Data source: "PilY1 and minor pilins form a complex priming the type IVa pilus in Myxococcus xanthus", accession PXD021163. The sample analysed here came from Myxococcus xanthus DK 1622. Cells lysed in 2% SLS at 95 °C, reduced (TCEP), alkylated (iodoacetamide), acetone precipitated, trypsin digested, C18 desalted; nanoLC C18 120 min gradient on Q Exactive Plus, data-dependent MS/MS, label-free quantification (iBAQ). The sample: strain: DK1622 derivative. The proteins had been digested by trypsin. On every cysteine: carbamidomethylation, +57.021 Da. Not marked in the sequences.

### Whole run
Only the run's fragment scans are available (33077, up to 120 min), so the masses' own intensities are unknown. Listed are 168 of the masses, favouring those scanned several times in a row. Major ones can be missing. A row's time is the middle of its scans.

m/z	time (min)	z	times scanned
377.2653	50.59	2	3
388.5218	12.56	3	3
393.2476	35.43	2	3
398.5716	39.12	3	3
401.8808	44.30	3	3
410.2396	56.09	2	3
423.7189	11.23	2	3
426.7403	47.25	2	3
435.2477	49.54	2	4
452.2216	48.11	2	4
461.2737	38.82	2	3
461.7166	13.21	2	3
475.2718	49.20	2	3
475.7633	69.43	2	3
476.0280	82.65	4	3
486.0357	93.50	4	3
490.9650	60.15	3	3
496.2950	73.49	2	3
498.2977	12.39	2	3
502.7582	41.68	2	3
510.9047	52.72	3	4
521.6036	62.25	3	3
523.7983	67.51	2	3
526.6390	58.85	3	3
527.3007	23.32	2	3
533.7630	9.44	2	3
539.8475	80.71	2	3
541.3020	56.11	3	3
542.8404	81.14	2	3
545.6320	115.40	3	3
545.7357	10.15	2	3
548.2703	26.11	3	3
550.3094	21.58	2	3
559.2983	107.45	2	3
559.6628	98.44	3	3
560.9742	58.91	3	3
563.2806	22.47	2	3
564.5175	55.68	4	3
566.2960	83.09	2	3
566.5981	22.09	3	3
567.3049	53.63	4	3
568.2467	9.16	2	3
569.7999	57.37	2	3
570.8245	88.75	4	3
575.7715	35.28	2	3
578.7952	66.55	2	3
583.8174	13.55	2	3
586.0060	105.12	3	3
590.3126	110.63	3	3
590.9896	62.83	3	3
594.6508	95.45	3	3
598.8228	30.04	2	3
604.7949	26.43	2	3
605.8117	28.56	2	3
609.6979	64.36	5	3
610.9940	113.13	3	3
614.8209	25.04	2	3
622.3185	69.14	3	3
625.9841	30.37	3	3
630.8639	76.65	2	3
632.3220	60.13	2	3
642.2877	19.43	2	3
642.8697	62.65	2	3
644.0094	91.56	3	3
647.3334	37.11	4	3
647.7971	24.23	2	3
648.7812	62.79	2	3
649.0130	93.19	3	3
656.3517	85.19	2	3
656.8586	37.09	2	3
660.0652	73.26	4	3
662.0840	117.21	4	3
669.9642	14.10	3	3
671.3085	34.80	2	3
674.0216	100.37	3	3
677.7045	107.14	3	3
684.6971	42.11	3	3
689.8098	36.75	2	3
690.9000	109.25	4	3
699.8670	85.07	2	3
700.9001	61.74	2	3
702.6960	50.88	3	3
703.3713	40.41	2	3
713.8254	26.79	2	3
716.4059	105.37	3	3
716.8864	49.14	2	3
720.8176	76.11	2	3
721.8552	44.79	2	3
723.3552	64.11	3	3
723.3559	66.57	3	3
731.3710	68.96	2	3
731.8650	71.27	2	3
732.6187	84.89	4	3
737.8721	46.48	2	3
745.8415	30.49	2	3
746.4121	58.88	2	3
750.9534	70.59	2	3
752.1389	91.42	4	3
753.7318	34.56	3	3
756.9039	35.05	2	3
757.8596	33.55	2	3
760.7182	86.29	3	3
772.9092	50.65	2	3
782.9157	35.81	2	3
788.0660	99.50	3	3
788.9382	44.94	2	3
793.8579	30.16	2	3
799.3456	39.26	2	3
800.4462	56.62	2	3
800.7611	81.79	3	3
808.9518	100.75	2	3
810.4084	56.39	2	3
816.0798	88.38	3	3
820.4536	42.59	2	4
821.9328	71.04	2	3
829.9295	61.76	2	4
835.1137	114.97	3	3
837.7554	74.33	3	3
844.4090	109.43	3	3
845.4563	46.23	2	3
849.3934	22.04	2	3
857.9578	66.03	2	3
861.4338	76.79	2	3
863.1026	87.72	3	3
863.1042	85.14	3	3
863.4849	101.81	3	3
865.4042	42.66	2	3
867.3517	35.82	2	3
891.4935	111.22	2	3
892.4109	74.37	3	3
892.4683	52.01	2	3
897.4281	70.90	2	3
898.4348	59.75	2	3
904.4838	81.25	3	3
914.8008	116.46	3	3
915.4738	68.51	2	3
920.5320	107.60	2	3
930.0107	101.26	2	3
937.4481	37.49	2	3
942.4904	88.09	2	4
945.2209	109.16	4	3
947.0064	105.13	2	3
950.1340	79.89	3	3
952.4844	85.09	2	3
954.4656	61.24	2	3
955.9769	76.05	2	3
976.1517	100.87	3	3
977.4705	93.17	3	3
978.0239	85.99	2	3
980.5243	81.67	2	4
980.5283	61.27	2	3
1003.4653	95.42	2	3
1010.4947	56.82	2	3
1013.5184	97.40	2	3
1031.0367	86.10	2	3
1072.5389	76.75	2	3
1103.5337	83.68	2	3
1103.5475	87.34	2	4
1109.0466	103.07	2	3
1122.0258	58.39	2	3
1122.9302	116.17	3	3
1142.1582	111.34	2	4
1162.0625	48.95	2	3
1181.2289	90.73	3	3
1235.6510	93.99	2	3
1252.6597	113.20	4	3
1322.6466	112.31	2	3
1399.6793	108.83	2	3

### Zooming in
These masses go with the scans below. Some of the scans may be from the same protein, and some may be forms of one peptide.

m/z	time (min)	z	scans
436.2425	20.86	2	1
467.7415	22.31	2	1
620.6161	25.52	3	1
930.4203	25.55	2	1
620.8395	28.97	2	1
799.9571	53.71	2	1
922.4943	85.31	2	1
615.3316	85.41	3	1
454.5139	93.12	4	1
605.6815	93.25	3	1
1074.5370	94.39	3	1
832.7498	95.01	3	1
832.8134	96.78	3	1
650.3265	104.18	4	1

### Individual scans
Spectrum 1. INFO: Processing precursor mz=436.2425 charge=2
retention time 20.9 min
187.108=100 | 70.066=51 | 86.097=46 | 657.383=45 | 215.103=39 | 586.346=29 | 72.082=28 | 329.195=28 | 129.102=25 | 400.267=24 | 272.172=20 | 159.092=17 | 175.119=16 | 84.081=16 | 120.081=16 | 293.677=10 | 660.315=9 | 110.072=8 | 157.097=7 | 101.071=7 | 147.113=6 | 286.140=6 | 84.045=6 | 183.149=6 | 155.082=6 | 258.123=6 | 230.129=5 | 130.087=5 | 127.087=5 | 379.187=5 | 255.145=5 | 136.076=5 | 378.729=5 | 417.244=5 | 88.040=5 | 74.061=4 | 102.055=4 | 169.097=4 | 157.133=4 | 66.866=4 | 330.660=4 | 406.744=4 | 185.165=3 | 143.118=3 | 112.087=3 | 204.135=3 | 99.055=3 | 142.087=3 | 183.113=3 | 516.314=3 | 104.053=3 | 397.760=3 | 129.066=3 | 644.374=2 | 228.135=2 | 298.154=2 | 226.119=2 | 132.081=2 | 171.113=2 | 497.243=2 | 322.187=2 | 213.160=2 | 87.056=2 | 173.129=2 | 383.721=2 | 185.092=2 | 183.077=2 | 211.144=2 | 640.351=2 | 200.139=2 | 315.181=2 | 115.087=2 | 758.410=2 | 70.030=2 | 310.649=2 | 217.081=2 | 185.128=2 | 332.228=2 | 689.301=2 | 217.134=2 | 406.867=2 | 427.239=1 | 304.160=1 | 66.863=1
Explained peaks: immonium P = 70.066, immonium V = 72.082, immonium K-NH3 = 84.081, a1 = 88.040, immonium R-NH3 = 112.087, internal VA-CO = 143.118, immonium W = 159.092, internal VA = 171.113, y1 = 175.119, a2 = 187.108, b2 = 215.103, internal AW-CO = 230.129, y2-NH3 = 255.145, internal AW = 258.123, y2 = 272.172, b3 = 286.140, y4++ = 293.677, internal WK = 315.181, y5++ = 329.195, y6++ = 378.729, y3 = 400.267, precursor-H2O++ = 427.239, y4 = 586.346, y5-NH3 = 640.351, y5 = 657.383
Interpretation: DVAWKPR, probability 0.99

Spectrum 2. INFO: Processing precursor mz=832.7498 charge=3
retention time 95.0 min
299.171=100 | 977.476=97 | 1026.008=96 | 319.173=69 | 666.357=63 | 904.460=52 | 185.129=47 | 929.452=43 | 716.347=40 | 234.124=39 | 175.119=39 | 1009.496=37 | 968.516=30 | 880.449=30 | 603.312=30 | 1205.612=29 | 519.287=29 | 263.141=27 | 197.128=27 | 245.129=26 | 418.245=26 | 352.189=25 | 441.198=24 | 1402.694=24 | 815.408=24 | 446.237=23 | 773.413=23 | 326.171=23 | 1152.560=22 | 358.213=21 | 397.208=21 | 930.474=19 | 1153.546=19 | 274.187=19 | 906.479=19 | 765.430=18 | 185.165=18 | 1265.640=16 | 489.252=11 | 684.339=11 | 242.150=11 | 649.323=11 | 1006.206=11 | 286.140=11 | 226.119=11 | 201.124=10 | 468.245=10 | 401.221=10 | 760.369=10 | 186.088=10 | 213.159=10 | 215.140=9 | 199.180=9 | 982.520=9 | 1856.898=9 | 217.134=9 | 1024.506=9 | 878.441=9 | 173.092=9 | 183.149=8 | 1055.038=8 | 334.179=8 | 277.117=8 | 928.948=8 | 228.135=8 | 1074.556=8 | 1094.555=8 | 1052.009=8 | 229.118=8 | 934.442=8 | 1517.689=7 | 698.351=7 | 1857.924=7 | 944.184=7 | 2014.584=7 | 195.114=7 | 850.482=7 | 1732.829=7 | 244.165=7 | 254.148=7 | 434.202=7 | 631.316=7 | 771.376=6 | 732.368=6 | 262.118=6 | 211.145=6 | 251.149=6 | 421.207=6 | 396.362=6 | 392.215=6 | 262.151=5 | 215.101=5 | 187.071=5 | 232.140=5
Explained peaks: y1 = 175.119, b2 = 185.129, y2-NH3 = 245.129, y2 = 262.151, internal AVD = 286.140, b3 = 299.171, y3 = 319.173, a4 = 418.245, internal PPPE = 421.207, y4 = 434.202, b4 = 446.237, internal PPPELD = 649.323, y20+++ = 771.376, y16++ = 928.948, y17++ = 977.476, y9 = 1024.506, y18++ = 1026.008, b10 = 1094.555, y10 = 1152.560, y11 = 1265.640, y12 = 1402.694, y16 = 1856.898
Interpretation: LANFPPPELDHIQFLCAVDGSR, probability 0.99

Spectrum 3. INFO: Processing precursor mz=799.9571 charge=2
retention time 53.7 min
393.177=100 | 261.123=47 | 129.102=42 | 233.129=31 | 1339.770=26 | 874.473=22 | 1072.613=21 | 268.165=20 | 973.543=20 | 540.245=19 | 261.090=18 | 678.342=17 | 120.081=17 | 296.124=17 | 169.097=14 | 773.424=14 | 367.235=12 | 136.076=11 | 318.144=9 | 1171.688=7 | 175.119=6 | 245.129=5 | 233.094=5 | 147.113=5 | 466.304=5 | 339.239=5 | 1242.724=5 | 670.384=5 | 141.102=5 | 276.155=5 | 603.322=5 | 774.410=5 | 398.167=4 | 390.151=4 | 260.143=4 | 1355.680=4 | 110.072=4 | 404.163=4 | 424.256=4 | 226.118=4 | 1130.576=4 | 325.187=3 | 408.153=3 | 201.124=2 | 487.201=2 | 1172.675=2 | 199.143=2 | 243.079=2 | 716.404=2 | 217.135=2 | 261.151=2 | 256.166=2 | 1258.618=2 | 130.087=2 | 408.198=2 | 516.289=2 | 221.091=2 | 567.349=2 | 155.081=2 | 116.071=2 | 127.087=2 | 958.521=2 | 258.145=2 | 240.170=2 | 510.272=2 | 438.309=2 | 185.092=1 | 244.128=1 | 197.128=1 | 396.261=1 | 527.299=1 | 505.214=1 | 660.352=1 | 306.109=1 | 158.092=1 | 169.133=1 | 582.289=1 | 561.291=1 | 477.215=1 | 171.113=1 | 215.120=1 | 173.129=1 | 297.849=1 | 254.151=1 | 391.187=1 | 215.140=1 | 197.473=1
Explained peaks: y1-NH3 = 158.092, y1 = 175.119, internal VTG = 258.145, b2 = 260.143, internal PAV = 268.165, internal PAVV = 367.235, internal KPAV = 396.261, internal PAVVV = 466.304, b5-NH3 = 510.272, y5 = 516.289, b5 = 527.299, internal PAVVVT = 567.349, y6 = 603.322, y14++ = 670.384, y7 = 716.404, y8 = 773.424, y9 = 874.473, y10 = 973.543, y11 = 1072.613, y12 = 1171.688, y13 = 1242.724, y14 = 1339.770
Interpretation: MKPAVVVTGISGNLGR, probability 0.99

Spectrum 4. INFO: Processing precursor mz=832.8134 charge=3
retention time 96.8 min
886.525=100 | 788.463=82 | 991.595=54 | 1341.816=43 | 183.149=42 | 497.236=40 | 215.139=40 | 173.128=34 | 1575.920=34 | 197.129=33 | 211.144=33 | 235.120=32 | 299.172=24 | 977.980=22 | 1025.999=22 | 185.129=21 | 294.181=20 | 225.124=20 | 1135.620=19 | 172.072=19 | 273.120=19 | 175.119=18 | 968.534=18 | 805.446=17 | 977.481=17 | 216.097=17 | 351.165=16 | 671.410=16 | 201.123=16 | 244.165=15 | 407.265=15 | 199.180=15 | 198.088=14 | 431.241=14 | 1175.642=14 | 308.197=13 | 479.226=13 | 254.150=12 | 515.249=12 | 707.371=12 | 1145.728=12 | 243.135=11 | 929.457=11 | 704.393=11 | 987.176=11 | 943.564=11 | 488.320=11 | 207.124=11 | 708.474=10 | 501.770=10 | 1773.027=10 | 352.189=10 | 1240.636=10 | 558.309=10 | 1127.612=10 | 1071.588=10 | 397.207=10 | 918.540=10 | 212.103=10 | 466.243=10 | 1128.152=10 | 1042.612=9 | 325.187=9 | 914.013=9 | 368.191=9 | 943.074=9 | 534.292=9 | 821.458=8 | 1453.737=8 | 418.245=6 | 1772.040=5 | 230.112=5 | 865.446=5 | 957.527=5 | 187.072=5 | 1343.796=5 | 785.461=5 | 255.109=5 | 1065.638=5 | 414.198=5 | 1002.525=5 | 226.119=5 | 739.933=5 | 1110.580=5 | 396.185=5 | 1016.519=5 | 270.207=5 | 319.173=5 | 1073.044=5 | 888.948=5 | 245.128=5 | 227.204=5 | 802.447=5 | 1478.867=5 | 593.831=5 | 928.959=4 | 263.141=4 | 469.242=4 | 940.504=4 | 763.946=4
Explained peaks: a2 = 215.139, b2-H2O = 225.124, b2 = 243.135, internal GNT-H2O = 255.109, internal GNT = 273.120, y2 = 294.181, internal PIP = 308.197, b4-H2O = 396.185, y3 = 407.265, b4 = 414.198, internal PVPH = 431.241, b5-H2O = 497.236, b5 = 515.249, y12++ = 671.410, b7-H2O = 707.371, y13++ = 739.933, y14++ = 788.463, y16++ = 886.525, y8 = 918.540, y17++ = 943.074, y18++ = 991.595, y12 = 1341.816, y13 = 1478.867, y14 = 1575.920, y16 = 1772.040
Interpretation: ELGNTPIPVPHPVARPLLGMLFK, probability 0.99

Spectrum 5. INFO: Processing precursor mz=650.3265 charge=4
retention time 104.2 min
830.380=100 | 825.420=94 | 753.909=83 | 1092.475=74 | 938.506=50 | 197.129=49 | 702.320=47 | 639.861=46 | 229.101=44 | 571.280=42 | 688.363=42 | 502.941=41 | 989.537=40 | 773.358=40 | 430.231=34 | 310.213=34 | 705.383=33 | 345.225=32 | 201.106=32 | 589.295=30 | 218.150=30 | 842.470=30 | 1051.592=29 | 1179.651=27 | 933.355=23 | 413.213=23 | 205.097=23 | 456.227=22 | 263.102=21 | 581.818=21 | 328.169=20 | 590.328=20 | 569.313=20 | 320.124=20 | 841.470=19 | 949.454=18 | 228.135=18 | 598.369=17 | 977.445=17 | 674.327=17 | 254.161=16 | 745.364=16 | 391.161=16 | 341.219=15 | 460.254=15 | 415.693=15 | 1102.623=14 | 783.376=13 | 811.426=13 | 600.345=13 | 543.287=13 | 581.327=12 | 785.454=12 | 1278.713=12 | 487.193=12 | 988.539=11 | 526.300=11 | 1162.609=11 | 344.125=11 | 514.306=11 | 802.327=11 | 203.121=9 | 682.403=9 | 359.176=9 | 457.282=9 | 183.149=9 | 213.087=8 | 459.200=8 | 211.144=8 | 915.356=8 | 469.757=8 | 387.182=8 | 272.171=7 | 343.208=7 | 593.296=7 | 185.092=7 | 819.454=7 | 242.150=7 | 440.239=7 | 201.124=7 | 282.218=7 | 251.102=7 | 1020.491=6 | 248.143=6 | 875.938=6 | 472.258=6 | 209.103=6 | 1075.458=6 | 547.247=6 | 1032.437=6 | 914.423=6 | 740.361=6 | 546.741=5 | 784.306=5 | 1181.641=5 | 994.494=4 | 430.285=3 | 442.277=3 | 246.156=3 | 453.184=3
Explained peaks: internal DP-CO = 185.092, internal PM-CO = 201.106, internal GF = 205.097, internal DP = 213.087, internal VQ = 228.135, internal PM = 229.101, internal QL = 242.150, y2 = 246.156, b2 = 254.161, internal FD = 263.102, internal GFD = 320.124, internal PMV = 328.169, internal VQL = 341.219, internal DPM = 344.125, y3 = 345.225, internal MVQ = 359.176, b6++ = 387.182, internal AGFD = 391.161, y7++ = 413.213, b7++ = 415.693, b3 = 440.239, internal PMVQ = 456.227, y4 = 460.254, y8++ = 469.757, internal MVQL = 472.258, y13+++ = 502.941, y9++ = 526.300, a4 = 543.287, b9++ = 546.741, b9++ iso1 = 547.247, internal PMVQL = 569.313, b4 = 571.280, y10-H2O++ = 581.327, y10-NH3++ = 581.818, y5 = 589.295, y10++ = 590.328, y11++ = 639.861, a5 = 674.327, y6 = 688.363, b5 = 702.320, y12++ = 705.383, a6 = 745.364, y13++ = 753.909, b6 = 773.358, y14++ = 811.426, y7 = 825.420, b7 = 830.380, y8 = 938.506, a8 = 949.454, b8 = 977.445, y9 = 1051.592, b9-NH3 = 1075.458, b9 = 1092.475, y10-NH3 = 1162.609, y10 = 1179.651, y11 = 1278.713
Interpretation: RPWMMAGFDPMVQLIHVEDVAR, probability 0.99

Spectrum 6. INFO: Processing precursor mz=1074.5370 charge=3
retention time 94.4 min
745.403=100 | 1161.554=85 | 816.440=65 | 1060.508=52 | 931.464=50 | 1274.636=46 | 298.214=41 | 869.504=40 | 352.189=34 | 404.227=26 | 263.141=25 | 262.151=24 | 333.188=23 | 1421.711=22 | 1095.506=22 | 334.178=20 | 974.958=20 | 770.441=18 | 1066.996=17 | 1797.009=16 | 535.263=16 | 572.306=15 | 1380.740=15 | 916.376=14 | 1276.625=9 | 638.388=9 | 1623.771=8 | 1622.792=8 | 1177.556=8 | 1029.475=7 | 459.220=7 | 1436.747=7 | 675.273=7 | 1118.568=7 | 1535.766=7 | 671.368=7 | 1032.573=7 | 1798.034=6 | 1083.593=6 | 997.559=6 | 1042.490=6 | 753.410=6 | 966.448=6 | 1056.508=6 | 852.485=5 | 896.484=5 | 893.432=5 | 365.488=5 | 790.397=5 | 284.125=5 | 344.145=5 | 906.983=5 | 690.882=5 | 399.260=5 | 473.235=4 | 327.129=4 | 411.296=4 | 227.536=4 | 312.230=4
Explained peaks: y2 = 262.151, internal VY = 263.141, internal DAP = 284.125, b3 = 298.214, internal VVL = 312.230, internal PDN = 327.129, y3 = 333.188, internal VVLS = 399.260, y4 = 404.227, b4 = 411.296, y5 = 535.263, b7-H2O = 638.388, internal PDNSNF = 675.273, y7 = 745.403, b8-NH3 = 753.410, b8 = 770.441, y8 = 816.440, b9-NH3 = 852.485, b9 = 869.504, y9 = 931.464, y18-NH3++ = 966.448, y18++ = 974.958, b10 = 1032.573, y10-H2O = 1042.490, y10 = 1060.508, y20++ = 1066.996, y21++ = 1095.506, y11 = 1161.554, y12 = 1274.636, y13 = 1421.711, y14 = 1535.766, y15 = 1622.792
Interpretation: VVVLSSANVYGPSPDNSNFLTEDAPLMAASR, probability 0.90

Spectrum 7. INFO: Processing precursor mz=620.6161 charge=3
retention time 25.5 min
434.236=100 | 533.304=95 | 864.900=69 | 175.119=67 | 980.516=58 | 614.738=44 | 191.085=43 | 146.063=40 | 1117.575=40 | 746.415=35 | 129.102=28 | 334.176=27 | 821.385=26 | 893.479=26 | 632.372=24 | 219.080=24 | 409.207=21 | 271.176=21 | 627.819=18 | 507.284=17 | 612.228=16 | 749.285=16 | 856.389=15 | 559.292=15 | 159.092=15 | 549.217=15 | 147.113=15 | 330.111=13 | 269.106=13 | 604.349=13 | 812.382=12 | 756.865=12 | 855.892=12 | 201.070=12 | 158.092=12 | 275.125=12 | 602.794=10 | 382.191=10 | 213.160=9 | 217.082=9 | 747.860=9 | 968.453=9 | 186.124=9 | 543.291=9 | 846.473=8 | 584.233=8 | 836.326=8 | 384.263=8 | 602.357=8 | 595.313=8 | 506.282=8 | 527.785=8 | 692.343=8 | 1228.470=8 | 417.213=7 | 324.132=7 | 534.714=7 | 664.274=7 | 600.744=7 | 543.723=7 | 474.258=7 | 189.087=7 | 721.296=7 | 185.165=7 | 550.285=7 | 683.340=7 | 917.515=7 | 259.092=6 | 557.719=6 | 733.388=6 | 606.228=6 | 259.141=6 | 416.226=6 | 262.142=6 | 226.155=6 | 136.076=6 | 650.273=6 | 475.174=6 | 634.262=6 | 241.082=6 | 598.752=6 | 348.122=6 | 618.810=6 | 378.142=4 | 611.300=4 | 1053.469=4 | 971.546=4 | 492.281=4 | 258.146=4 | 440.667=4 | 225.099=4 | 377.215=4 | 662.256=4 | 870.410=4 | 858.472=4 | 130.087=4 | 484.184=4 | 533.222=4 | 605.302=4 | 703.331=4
Explained peaks: y1-NH3 = 158.092, y1 = 175.119, internal SE-CO = 189.087, a2 = 191.085, b2-H2O = 201.070, internal SE = 217.082, b2 = 219.080, internal HS = 225.099, internal EE-H2O = 241.082, internal VGT = 258.146, internal EE = 259.092, y2-NH3 = 259.141, internal HH = 275.125, b3-H2O = 330.111, b3 = 348.122, y3 = 377.215, y4-H2O = 416.226, y4-NH3 = 417.213, y4 = 434.236, b7++ = 440.667, b8-H2O++ = 475.174, b8++ = 484.184, y5 = 533.304, y10-H2O++ = 550.285, b9++ = 557.719, y10++ = 559.292, b10-NH3++ = 606.228, b10++ = 614.738, y11-H2O++ = 618.810, y11++ = 627.819, y6 = 632.372, b11++ = 664.274, y12-H2O++ = 683.340, y12++ = 692.343, y7 = 746.415, y13-H2O++ = 747.860, y13++ = 756.865, y14-H2O++ = 812.382, y14++ = 821.385, y15-H2O++ = 855.892, y15-NH3++ = 856.389, y15++ = 864.900, y8 = 893.479, y9 = 980.516, y10 = 1117.575, b10 = 1228.470
Interpretation: MSEEEHHSFNVVGTTR, probability 0.99

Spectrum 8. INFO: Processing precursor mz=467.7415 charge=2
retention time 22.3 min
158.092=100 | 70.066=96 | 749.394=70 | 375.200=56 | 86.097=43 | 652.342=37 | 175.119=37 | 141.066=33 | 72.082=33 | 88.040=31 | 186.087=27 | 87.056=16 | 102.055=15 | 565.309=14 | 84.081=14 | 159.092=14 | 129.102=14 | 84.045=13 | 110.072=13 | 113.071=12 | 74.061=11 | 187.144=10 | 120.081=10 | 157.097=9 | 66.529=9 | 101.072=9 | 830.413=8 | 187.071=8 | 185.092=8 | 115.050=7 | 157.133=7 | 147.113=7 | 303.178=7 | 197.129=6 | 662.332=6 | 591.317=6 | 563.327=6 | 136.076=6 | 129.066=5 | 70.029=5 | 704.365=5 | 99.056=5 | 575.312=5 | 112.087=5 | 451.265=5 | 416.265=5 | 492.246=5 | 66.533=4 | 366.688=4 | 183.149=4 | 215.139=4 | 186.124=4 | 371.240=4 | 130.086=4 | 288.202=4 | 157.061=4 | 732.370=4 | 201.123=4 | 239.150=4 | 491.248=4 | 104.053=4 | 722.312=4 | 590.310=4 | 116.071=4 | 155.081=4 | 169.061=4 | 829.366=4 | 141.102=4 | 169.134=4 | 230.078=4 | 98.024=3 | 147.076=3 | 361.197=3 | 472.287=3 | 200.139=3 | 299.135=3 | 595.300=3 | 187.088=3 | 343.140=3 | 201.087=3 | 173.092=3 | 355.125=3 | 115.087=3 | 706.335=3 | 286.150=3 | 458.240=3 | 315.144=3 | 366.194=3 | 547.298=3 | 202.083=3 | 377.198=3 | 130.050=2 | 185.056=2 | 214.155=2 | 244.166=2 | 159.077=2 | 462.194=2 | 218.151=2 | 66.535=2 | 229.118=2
Explained peaks: immonium P = 70.066, immonium L/I = 86.097, a1 = 87.056, immonium R-NH3 = 112.087, immonium Y = 136.076, internal PS-CO = 157.097, a2 = 158.092, b2-NH3 = 169.061, y1 = 175.119, internal PS = 185.092, b2 = 186.087, internal SN = 202.083, y2 = 288.202, internal PSN = 299.135, y6-H2O++ = 366.194, y6-NH3++ = 366.688, y6++ = 375.200, y3 = 451.265, internal PSNY = 462.194, y4-H2O = 547.298, y4 = 565.309, y5 = 652.342, y6-NH3 = 732.370, y6 = 749.394
Interpretation: NAPSNYLR, probability 0.99

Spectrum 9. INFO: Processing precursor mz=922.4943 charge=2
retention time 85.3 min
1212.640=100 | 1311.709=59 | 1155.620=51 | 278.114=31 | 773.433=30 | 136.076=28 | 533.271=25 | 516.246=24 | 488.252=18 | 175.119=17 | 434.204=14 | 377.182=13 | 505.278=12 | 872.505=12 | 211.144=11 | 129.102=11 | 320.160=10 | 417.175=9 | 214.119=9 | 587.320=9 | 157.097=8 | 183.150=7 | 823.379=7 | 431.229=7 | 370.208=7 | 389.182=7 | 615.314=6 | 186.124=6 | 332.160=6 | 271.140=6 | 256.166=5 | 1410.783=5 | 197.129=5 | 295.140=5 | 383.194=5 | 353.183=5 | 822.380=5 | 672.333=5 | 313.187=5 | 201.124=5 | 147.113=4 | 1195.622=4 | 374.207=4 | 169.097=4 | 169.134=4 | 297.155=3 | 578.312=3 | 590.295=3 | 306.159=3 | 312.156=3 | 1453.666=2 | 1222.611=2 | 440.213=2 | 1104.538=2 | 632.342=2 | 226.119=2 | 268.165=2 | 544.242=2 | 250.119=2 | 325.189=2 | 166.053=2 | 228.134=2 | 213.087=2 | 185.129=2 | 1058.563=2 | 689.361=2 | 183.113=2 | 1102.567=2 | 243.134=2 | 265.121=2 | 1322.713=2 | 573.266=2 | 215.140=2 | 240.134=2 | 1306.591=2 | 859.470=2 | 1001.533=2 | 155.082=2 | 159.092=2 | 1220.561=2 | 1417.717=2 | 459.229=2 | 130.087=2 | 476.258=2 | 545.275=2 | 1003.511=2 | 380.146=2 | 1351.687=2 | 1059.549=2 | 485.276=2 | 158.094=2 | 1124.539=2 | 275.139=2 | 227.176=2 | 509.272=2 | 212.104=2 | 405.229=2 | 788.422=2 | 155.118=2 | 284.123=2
Explained peaks: a2 = 129.102, immonium Y = 136.076, internal GP = 155.082, b2 = 157.097, y1-NH3 = 158.094, internal VP-CO = 169.134, y1 = 175.119, internal LS-H2O = 183.113, internal PL-CO = 183.150, internal NV-CO = 186.124, internal VP = 197.129, internal LS = 201.124, internal PL = 211.144, internal GPG = 212.104, internal NV = 214.119, internal YN-CO = 250.119, internal VVG = 256.166, internal YN = 278.114, internal PGE = 284.123, y2 = 306.159, internal NVV = 313.187, b3 = 320.160, internal NVVG = 370.208, internal VYN = 377.182, internal PGEV = 383.194, internal SAVM = 389.182, y3 = 405.229, b4-NH3 = 417.175, b4 = 434.204, y4 = 476.258, a5 = 505.278, b5-NH3 = 516.246, b5 = 533.271, y11++ = 578.312, b6-NH3 = 615.314, b6 = 632.342, b7-NH3 = 672.333, b7 = 689.361, y7 = 773.433, y8 = 872.505, y9 = 1001.533, y10 = 1058.563, y11 = 1155.620, y12-NH3 = 1195.622, y12 = 1212.640, y13 = 1311.709, b14-NH3 = 1351.687, y14 = 1410.783
Interpretation: GVYNVVGPGEVPLSAVMR, probability 0.99

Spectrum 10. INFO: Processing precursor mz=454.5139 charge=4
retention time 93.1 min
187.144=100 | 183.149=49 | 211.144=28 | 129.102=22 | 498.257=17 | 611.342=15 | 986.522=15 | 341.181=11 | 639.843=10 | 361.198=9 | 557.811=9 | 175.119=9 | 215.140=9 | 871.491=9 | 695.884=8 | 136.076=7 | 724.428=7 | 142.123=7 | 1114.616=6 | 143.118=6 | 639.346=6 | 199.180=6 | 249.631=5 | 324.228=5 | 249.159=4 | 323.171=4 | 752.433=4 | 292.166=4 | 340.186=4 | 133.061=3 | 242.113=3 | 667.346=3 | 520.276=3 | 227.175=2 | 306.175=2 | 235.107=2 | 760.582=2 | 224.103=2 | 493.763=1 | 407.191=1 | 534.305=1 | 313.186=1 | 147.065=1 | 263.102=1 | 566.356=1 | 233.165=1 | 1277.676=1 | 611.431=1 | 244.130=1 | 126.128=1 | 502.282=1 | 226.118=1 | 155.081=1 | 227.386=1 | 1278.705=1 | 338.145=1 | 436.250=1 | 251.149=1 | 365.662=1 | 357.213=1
Explained peaks: immonium Y = 136.076, y1 = 175.119, internal IP-CO = 183.149, a2 = 187.144, internal II-CO = 199.180, internal IP = 211.144, b2 = 215.140, internal II = 227.175, internal DF-CO = 235.107, internal KD = 244.130, y3++ = 249.631, internal LH = 251.149, internal DF = 263.102, internal YK = 292.166, y4++ = 306.175, internal IPI = 324.228, y2 = 361.198, internal YKD = 407.191, y6++ = 436.250, y7++ = 493.763, y3 = 498.257, internal IYKD = 520.276, y12+++ = 534.305, y8++ = 557.811, y4 = 611.342, y9++ = 639.346, y10++ = 695.884, y5 = 724.428, y11++ = 752.433, y6 = 871.491, y7 = 986.522, y8 = 1114.616, y9 = 1277.676
Interpretation: TIPIIYKDFLLHWR, probability 0.99

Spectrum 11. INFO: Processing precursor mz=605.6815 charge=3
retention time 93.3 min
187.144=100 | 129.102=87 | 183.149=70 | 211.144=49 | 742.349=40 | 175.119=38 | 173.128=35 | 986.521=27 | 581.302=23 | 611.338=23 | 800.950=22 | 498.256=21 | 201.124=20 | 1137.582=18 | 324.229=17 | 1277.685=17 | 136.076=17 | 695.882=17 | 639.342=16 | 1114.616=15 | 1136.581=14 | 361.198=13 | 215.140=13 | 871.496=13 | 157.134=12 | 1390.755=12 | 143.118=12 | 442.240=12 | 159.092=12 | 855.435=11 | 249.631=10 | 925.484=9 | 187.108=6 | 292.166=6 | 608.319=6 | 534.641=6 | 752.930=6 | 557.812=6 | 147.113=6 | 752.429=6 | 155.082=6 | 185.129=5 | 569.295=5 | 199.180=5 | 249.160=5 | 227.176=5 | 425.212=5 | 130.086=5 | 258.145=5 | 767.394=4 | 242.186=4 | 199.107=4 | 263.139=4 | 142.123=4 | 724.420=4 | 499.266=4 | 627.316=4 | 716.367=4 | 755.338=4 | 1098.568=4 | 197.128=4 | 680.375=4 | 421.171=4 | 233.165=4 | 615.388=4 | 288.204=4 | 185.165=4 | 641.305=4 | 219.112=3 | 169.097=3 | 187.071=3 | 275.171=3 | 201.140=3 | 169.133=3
Same neutral mass as scan 10, in a different charge state and at about the same time. The peaks in common include that scan's y6, y7, y8, y8++, y9, y9++, y10++ and y11++.
Explained peaks: immonium Y = 136.076, immonium W = 159.092, y1 = 175.119, internal IP-CO = 183.149, a2 = 187.144, b2-H2O = 197.128, internal II-CO = 199.180, internal IP = 211.144, b2 = 215.140, internal II = 227.176, y3++ = 249.631, internal YK = 292.166, internal IPI = 324.229, y2 = 361.198, y3 = 498.256, y8++ = 557.812, y4 = 611.338, internal PIIYK = 615.388, y9++ = 639.342, y10++ = 695.882, y5 = 724.420, y11++ = 752.429, y11++ iso1 = 752.930, y12++ = 800.950, y6 = 871.496, y7 = 986.521, y8 = 1114.616, y9 = 1277.685, y10 = 1390.755
Interpretation: TIPIIYKDFLLHWR, probability 0.99

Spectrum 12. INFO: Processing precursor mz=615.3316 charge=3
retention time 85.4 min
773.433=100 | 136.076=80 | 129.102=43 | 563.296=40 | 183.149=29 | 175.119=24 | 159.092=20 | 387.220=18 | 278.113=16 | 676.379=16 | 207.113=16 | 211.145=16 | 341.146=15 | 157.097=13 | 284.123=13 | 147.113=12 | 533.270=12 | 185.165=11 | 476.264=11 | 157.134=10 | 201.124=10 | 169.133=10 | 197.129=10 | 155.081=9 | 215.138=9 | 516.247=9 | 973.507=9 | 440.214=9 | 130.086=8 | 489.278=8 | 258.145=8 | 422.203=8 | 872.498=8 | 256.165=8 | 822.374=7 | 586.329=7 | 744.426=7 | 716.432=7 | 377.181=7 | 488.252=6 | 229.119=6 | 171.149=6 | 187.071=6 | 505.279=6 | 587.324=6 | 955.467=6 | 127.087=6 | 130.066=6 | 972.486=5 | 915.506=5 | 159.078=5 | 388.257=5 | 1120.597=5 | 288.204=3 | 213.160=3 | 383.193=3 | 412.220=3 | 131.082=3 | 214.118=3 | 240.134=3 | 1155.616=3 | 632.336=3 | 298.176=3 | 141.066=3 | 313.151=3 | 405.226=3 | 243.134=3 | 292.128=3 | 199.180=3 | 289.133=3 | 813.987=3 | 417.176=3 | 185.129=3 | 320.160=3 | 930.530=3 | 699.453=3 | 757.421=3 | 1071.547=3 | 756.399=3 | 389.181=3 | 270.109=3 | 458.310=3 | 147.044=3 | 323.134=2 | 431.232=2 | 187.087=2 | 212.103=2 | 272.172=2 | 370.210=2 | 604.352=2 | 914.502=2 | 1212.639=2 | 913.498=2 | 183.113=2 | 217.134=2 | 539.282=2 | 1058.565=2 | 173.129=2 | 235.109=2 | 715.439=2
Same neutral mass as scan 9, at another charge and at about the same time. Recurring here: scan 9's y1, y3, y4, y7, y8, y10, y11 and y12.
Explained peaks: internal GP-CO = 127.087, a2 = 129.102, internal SA-CO = 131.082, immonium Y = 136.076, internal SA-H2O = 141.066, internal GP = 155.081, b2 = 157.097, internal SA = 159.078, internal VP-CO = 169.133, internal LS-CO = 173.129, y1 = 175.119, internal LS-H2O = 183.113, internal PL-CO = 183.149, internal GE = 187.071, internal VP = 197.129, internal LS = 201.124, internal PL = 211.145, internal GPG = 212.103, internal NV = 214.118, internal EV = 229.119, internal SAV-H2O = 240.134, internal VVG = 256.165, internal SAV = 258.145, internal YN = 278.113, internal PGE = 284.123, y2-NH3 = 289.133, internal PLS = 298.176, b3 = 320.160, internal GPGE = 341.146, internal NVVG = 370.210, internal VYN = 377.181, internal PGEV = 383.193, y7++ = 387.220, y3 = 405.226, b4-NH3 = 417.176, y4 = 476.264, a5 = 505.279, b5-NH3 = 516.247, b5 = 533.270, y5 = 563.296, b6 = 632.336, y6 = 676.379, y7-NH3 = 756.399, y7 = 773.433, y8 = 872.498, b10 = 972.486, y10 = 1058.565, b11 = 1071.547, y11 = 1155.616, y12 = 1212.639
Interpretation: GVYNVVGPGEVPLSAVMR, probability 0.99

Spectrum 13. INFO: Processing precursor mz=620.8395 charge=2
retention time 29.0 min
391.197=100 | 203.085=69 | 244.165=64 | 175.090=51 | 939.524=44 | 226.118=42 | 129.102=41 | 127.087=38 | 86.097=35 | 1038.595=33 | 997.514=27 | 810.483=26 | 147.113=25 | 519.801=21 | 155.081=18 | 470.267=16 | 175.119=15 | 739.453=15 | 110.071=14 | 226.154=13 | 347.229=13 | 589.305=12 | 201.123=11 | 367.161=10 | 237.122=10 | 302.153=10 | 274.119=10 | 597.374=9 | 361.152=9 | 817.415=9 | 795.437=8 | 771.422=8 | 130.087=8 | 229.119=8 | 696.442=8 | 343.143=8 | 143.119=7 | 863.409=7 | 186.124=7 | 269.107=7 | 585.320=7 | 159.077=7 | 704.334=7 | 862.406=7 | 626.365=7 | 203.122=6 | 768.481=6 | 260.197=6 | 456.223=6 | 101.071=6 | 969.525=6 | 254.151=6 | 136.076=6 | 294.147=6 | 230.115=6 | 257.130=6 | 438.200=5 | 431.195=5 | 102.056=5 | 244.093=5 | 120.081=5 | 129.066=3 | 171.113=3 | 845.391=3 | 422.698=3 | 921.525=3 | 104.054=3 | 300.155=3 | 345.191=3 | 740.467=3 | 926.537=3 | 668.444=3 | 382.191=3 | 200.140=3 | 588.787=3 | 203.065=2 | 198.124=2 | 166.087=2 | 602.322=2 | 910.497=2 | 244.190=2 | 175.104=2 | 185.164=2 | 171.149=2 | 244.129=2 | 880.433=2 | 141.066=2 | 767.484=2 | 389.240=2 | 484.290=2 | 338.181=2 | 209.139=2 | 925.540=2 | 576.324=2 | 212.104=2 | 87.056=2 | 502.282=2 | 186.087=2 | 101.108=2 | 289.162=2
Explained peaks: immonium L/I = 86.097, immonium K = 101.108, immonium E = 102.056, immonium M = 104.054, y1-H2O = 129.102, y1-NH3 = 130.087, y1 = 147.113, a2 = 175.090, internal VE-CO = 201.123, b2 = 203.085, y2-H2O = 226.154, internal VE = 229.119, y2 = 244.165, internal VEA = 300.155, b3 = 302.153, b4 = 431.195, y9++ = 519.801, y10++ = 585.320, y5 = 626.365, y6 = 739.453, b7 = 771.422, y7 = 810.483, y8 = 939.524, b9 = 997.514, y9 = 1038.595
Interpretation: AMVEALRPEPK, probability 0.99

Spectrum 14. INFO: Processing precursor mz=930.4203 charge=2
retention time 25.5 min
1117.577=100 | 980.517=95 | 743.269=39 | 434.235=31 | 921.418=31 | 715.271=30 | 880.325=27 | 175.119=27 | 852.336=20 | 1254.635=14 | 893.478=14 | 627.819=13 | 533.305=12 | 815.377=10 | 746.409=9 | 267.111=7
Same neutral mass as scan 7, at another charge and at about the same time. Recurring here: scan 7's y1, y4, y5, y7, y8, y9, y10 and y11++.
Explained peaks: y1 = 175.119, internal EH = 267.111, y4 = 434.235, y5 = 533.305, y11++ = 627.819, a6 = 715.271, b6 = 743.269, y7 = 746.409, a7 = 852.336, b7 = 880.325, y8 = 893.478, precursor-H2O++ = 921.418, y9 = 980.517, y10 = 1117.577, y11 = 1254.635
Interpretation: MSEEEHHSFNVVGTTR, probability 0.99

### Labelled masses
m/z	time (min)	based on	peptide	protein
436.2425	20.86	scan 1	DVAWKPR	UDP-glucose 4-epimerase (Q1DAY8)
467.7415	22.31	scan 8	NAPSNYLR	UDP-glucose 4-epimerase (Q1DAY8)
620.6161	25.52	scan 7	MSEEEHHSFNVVGTTR	UDP-glucose 4-epimerase (Q1DAY8)
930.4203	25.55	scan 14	MSEEEHHSFNVVGTTR	UDP-glucose 4-epimerase (Q1DAY8)
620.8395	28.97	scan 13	AMVEALRPEPK	UDP-glucose 4-epimerase (Q1DAY8)
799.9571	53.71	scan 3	MKPAVVVTGISGNLGR	UDP-glucose 4-epimerase (Q1DAY8)
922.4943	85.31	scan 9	GVYNVVGPGEVPLSAVMR	UDP-glucose 4-epimerase (Q1DAY8)
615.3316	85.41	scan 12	GVYNVVGPGEVPLSAVMR	UDP-glucose 4-epimerase (Q1DAY8)
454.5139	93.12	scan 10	TIPIIYKDFLLHWR	encA
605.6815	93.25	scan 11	TIPIIYKDFLLHWR	encA
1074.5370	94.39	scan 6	VVVLSSANVYGPSPDNSNFLTEDAPLMAASR	UDP-glucose 4-epimerase (Q1DAY8)
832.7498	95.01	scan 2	LANFPPPELDHIQFLCAVDGSR	UDP-glucose 4-epimerase (Q1DAY8)
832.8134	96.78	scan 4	ELGNTPIPVPHPVARPLLGMLFK	UDP-glucose 4-epimerase (Q1DAY8)
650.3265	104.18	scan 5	RPWMMAGFDPMVQLIHVEDVAR	UDP-glucose 4-epimerase (Q1DAY8)

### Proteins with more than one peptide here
- Scans 1, 2, 3, 4, 5, 6, 7, 8, 9, 12, 13 and 14: 10 peptides of UDP-glucose 4-epimerase (MXAN_1947, Q1DAY8). These scans cover residues 1-16, 78-93, 106-136, 177-184, 187-260, 263-284 and 288-294 of its 307 residues.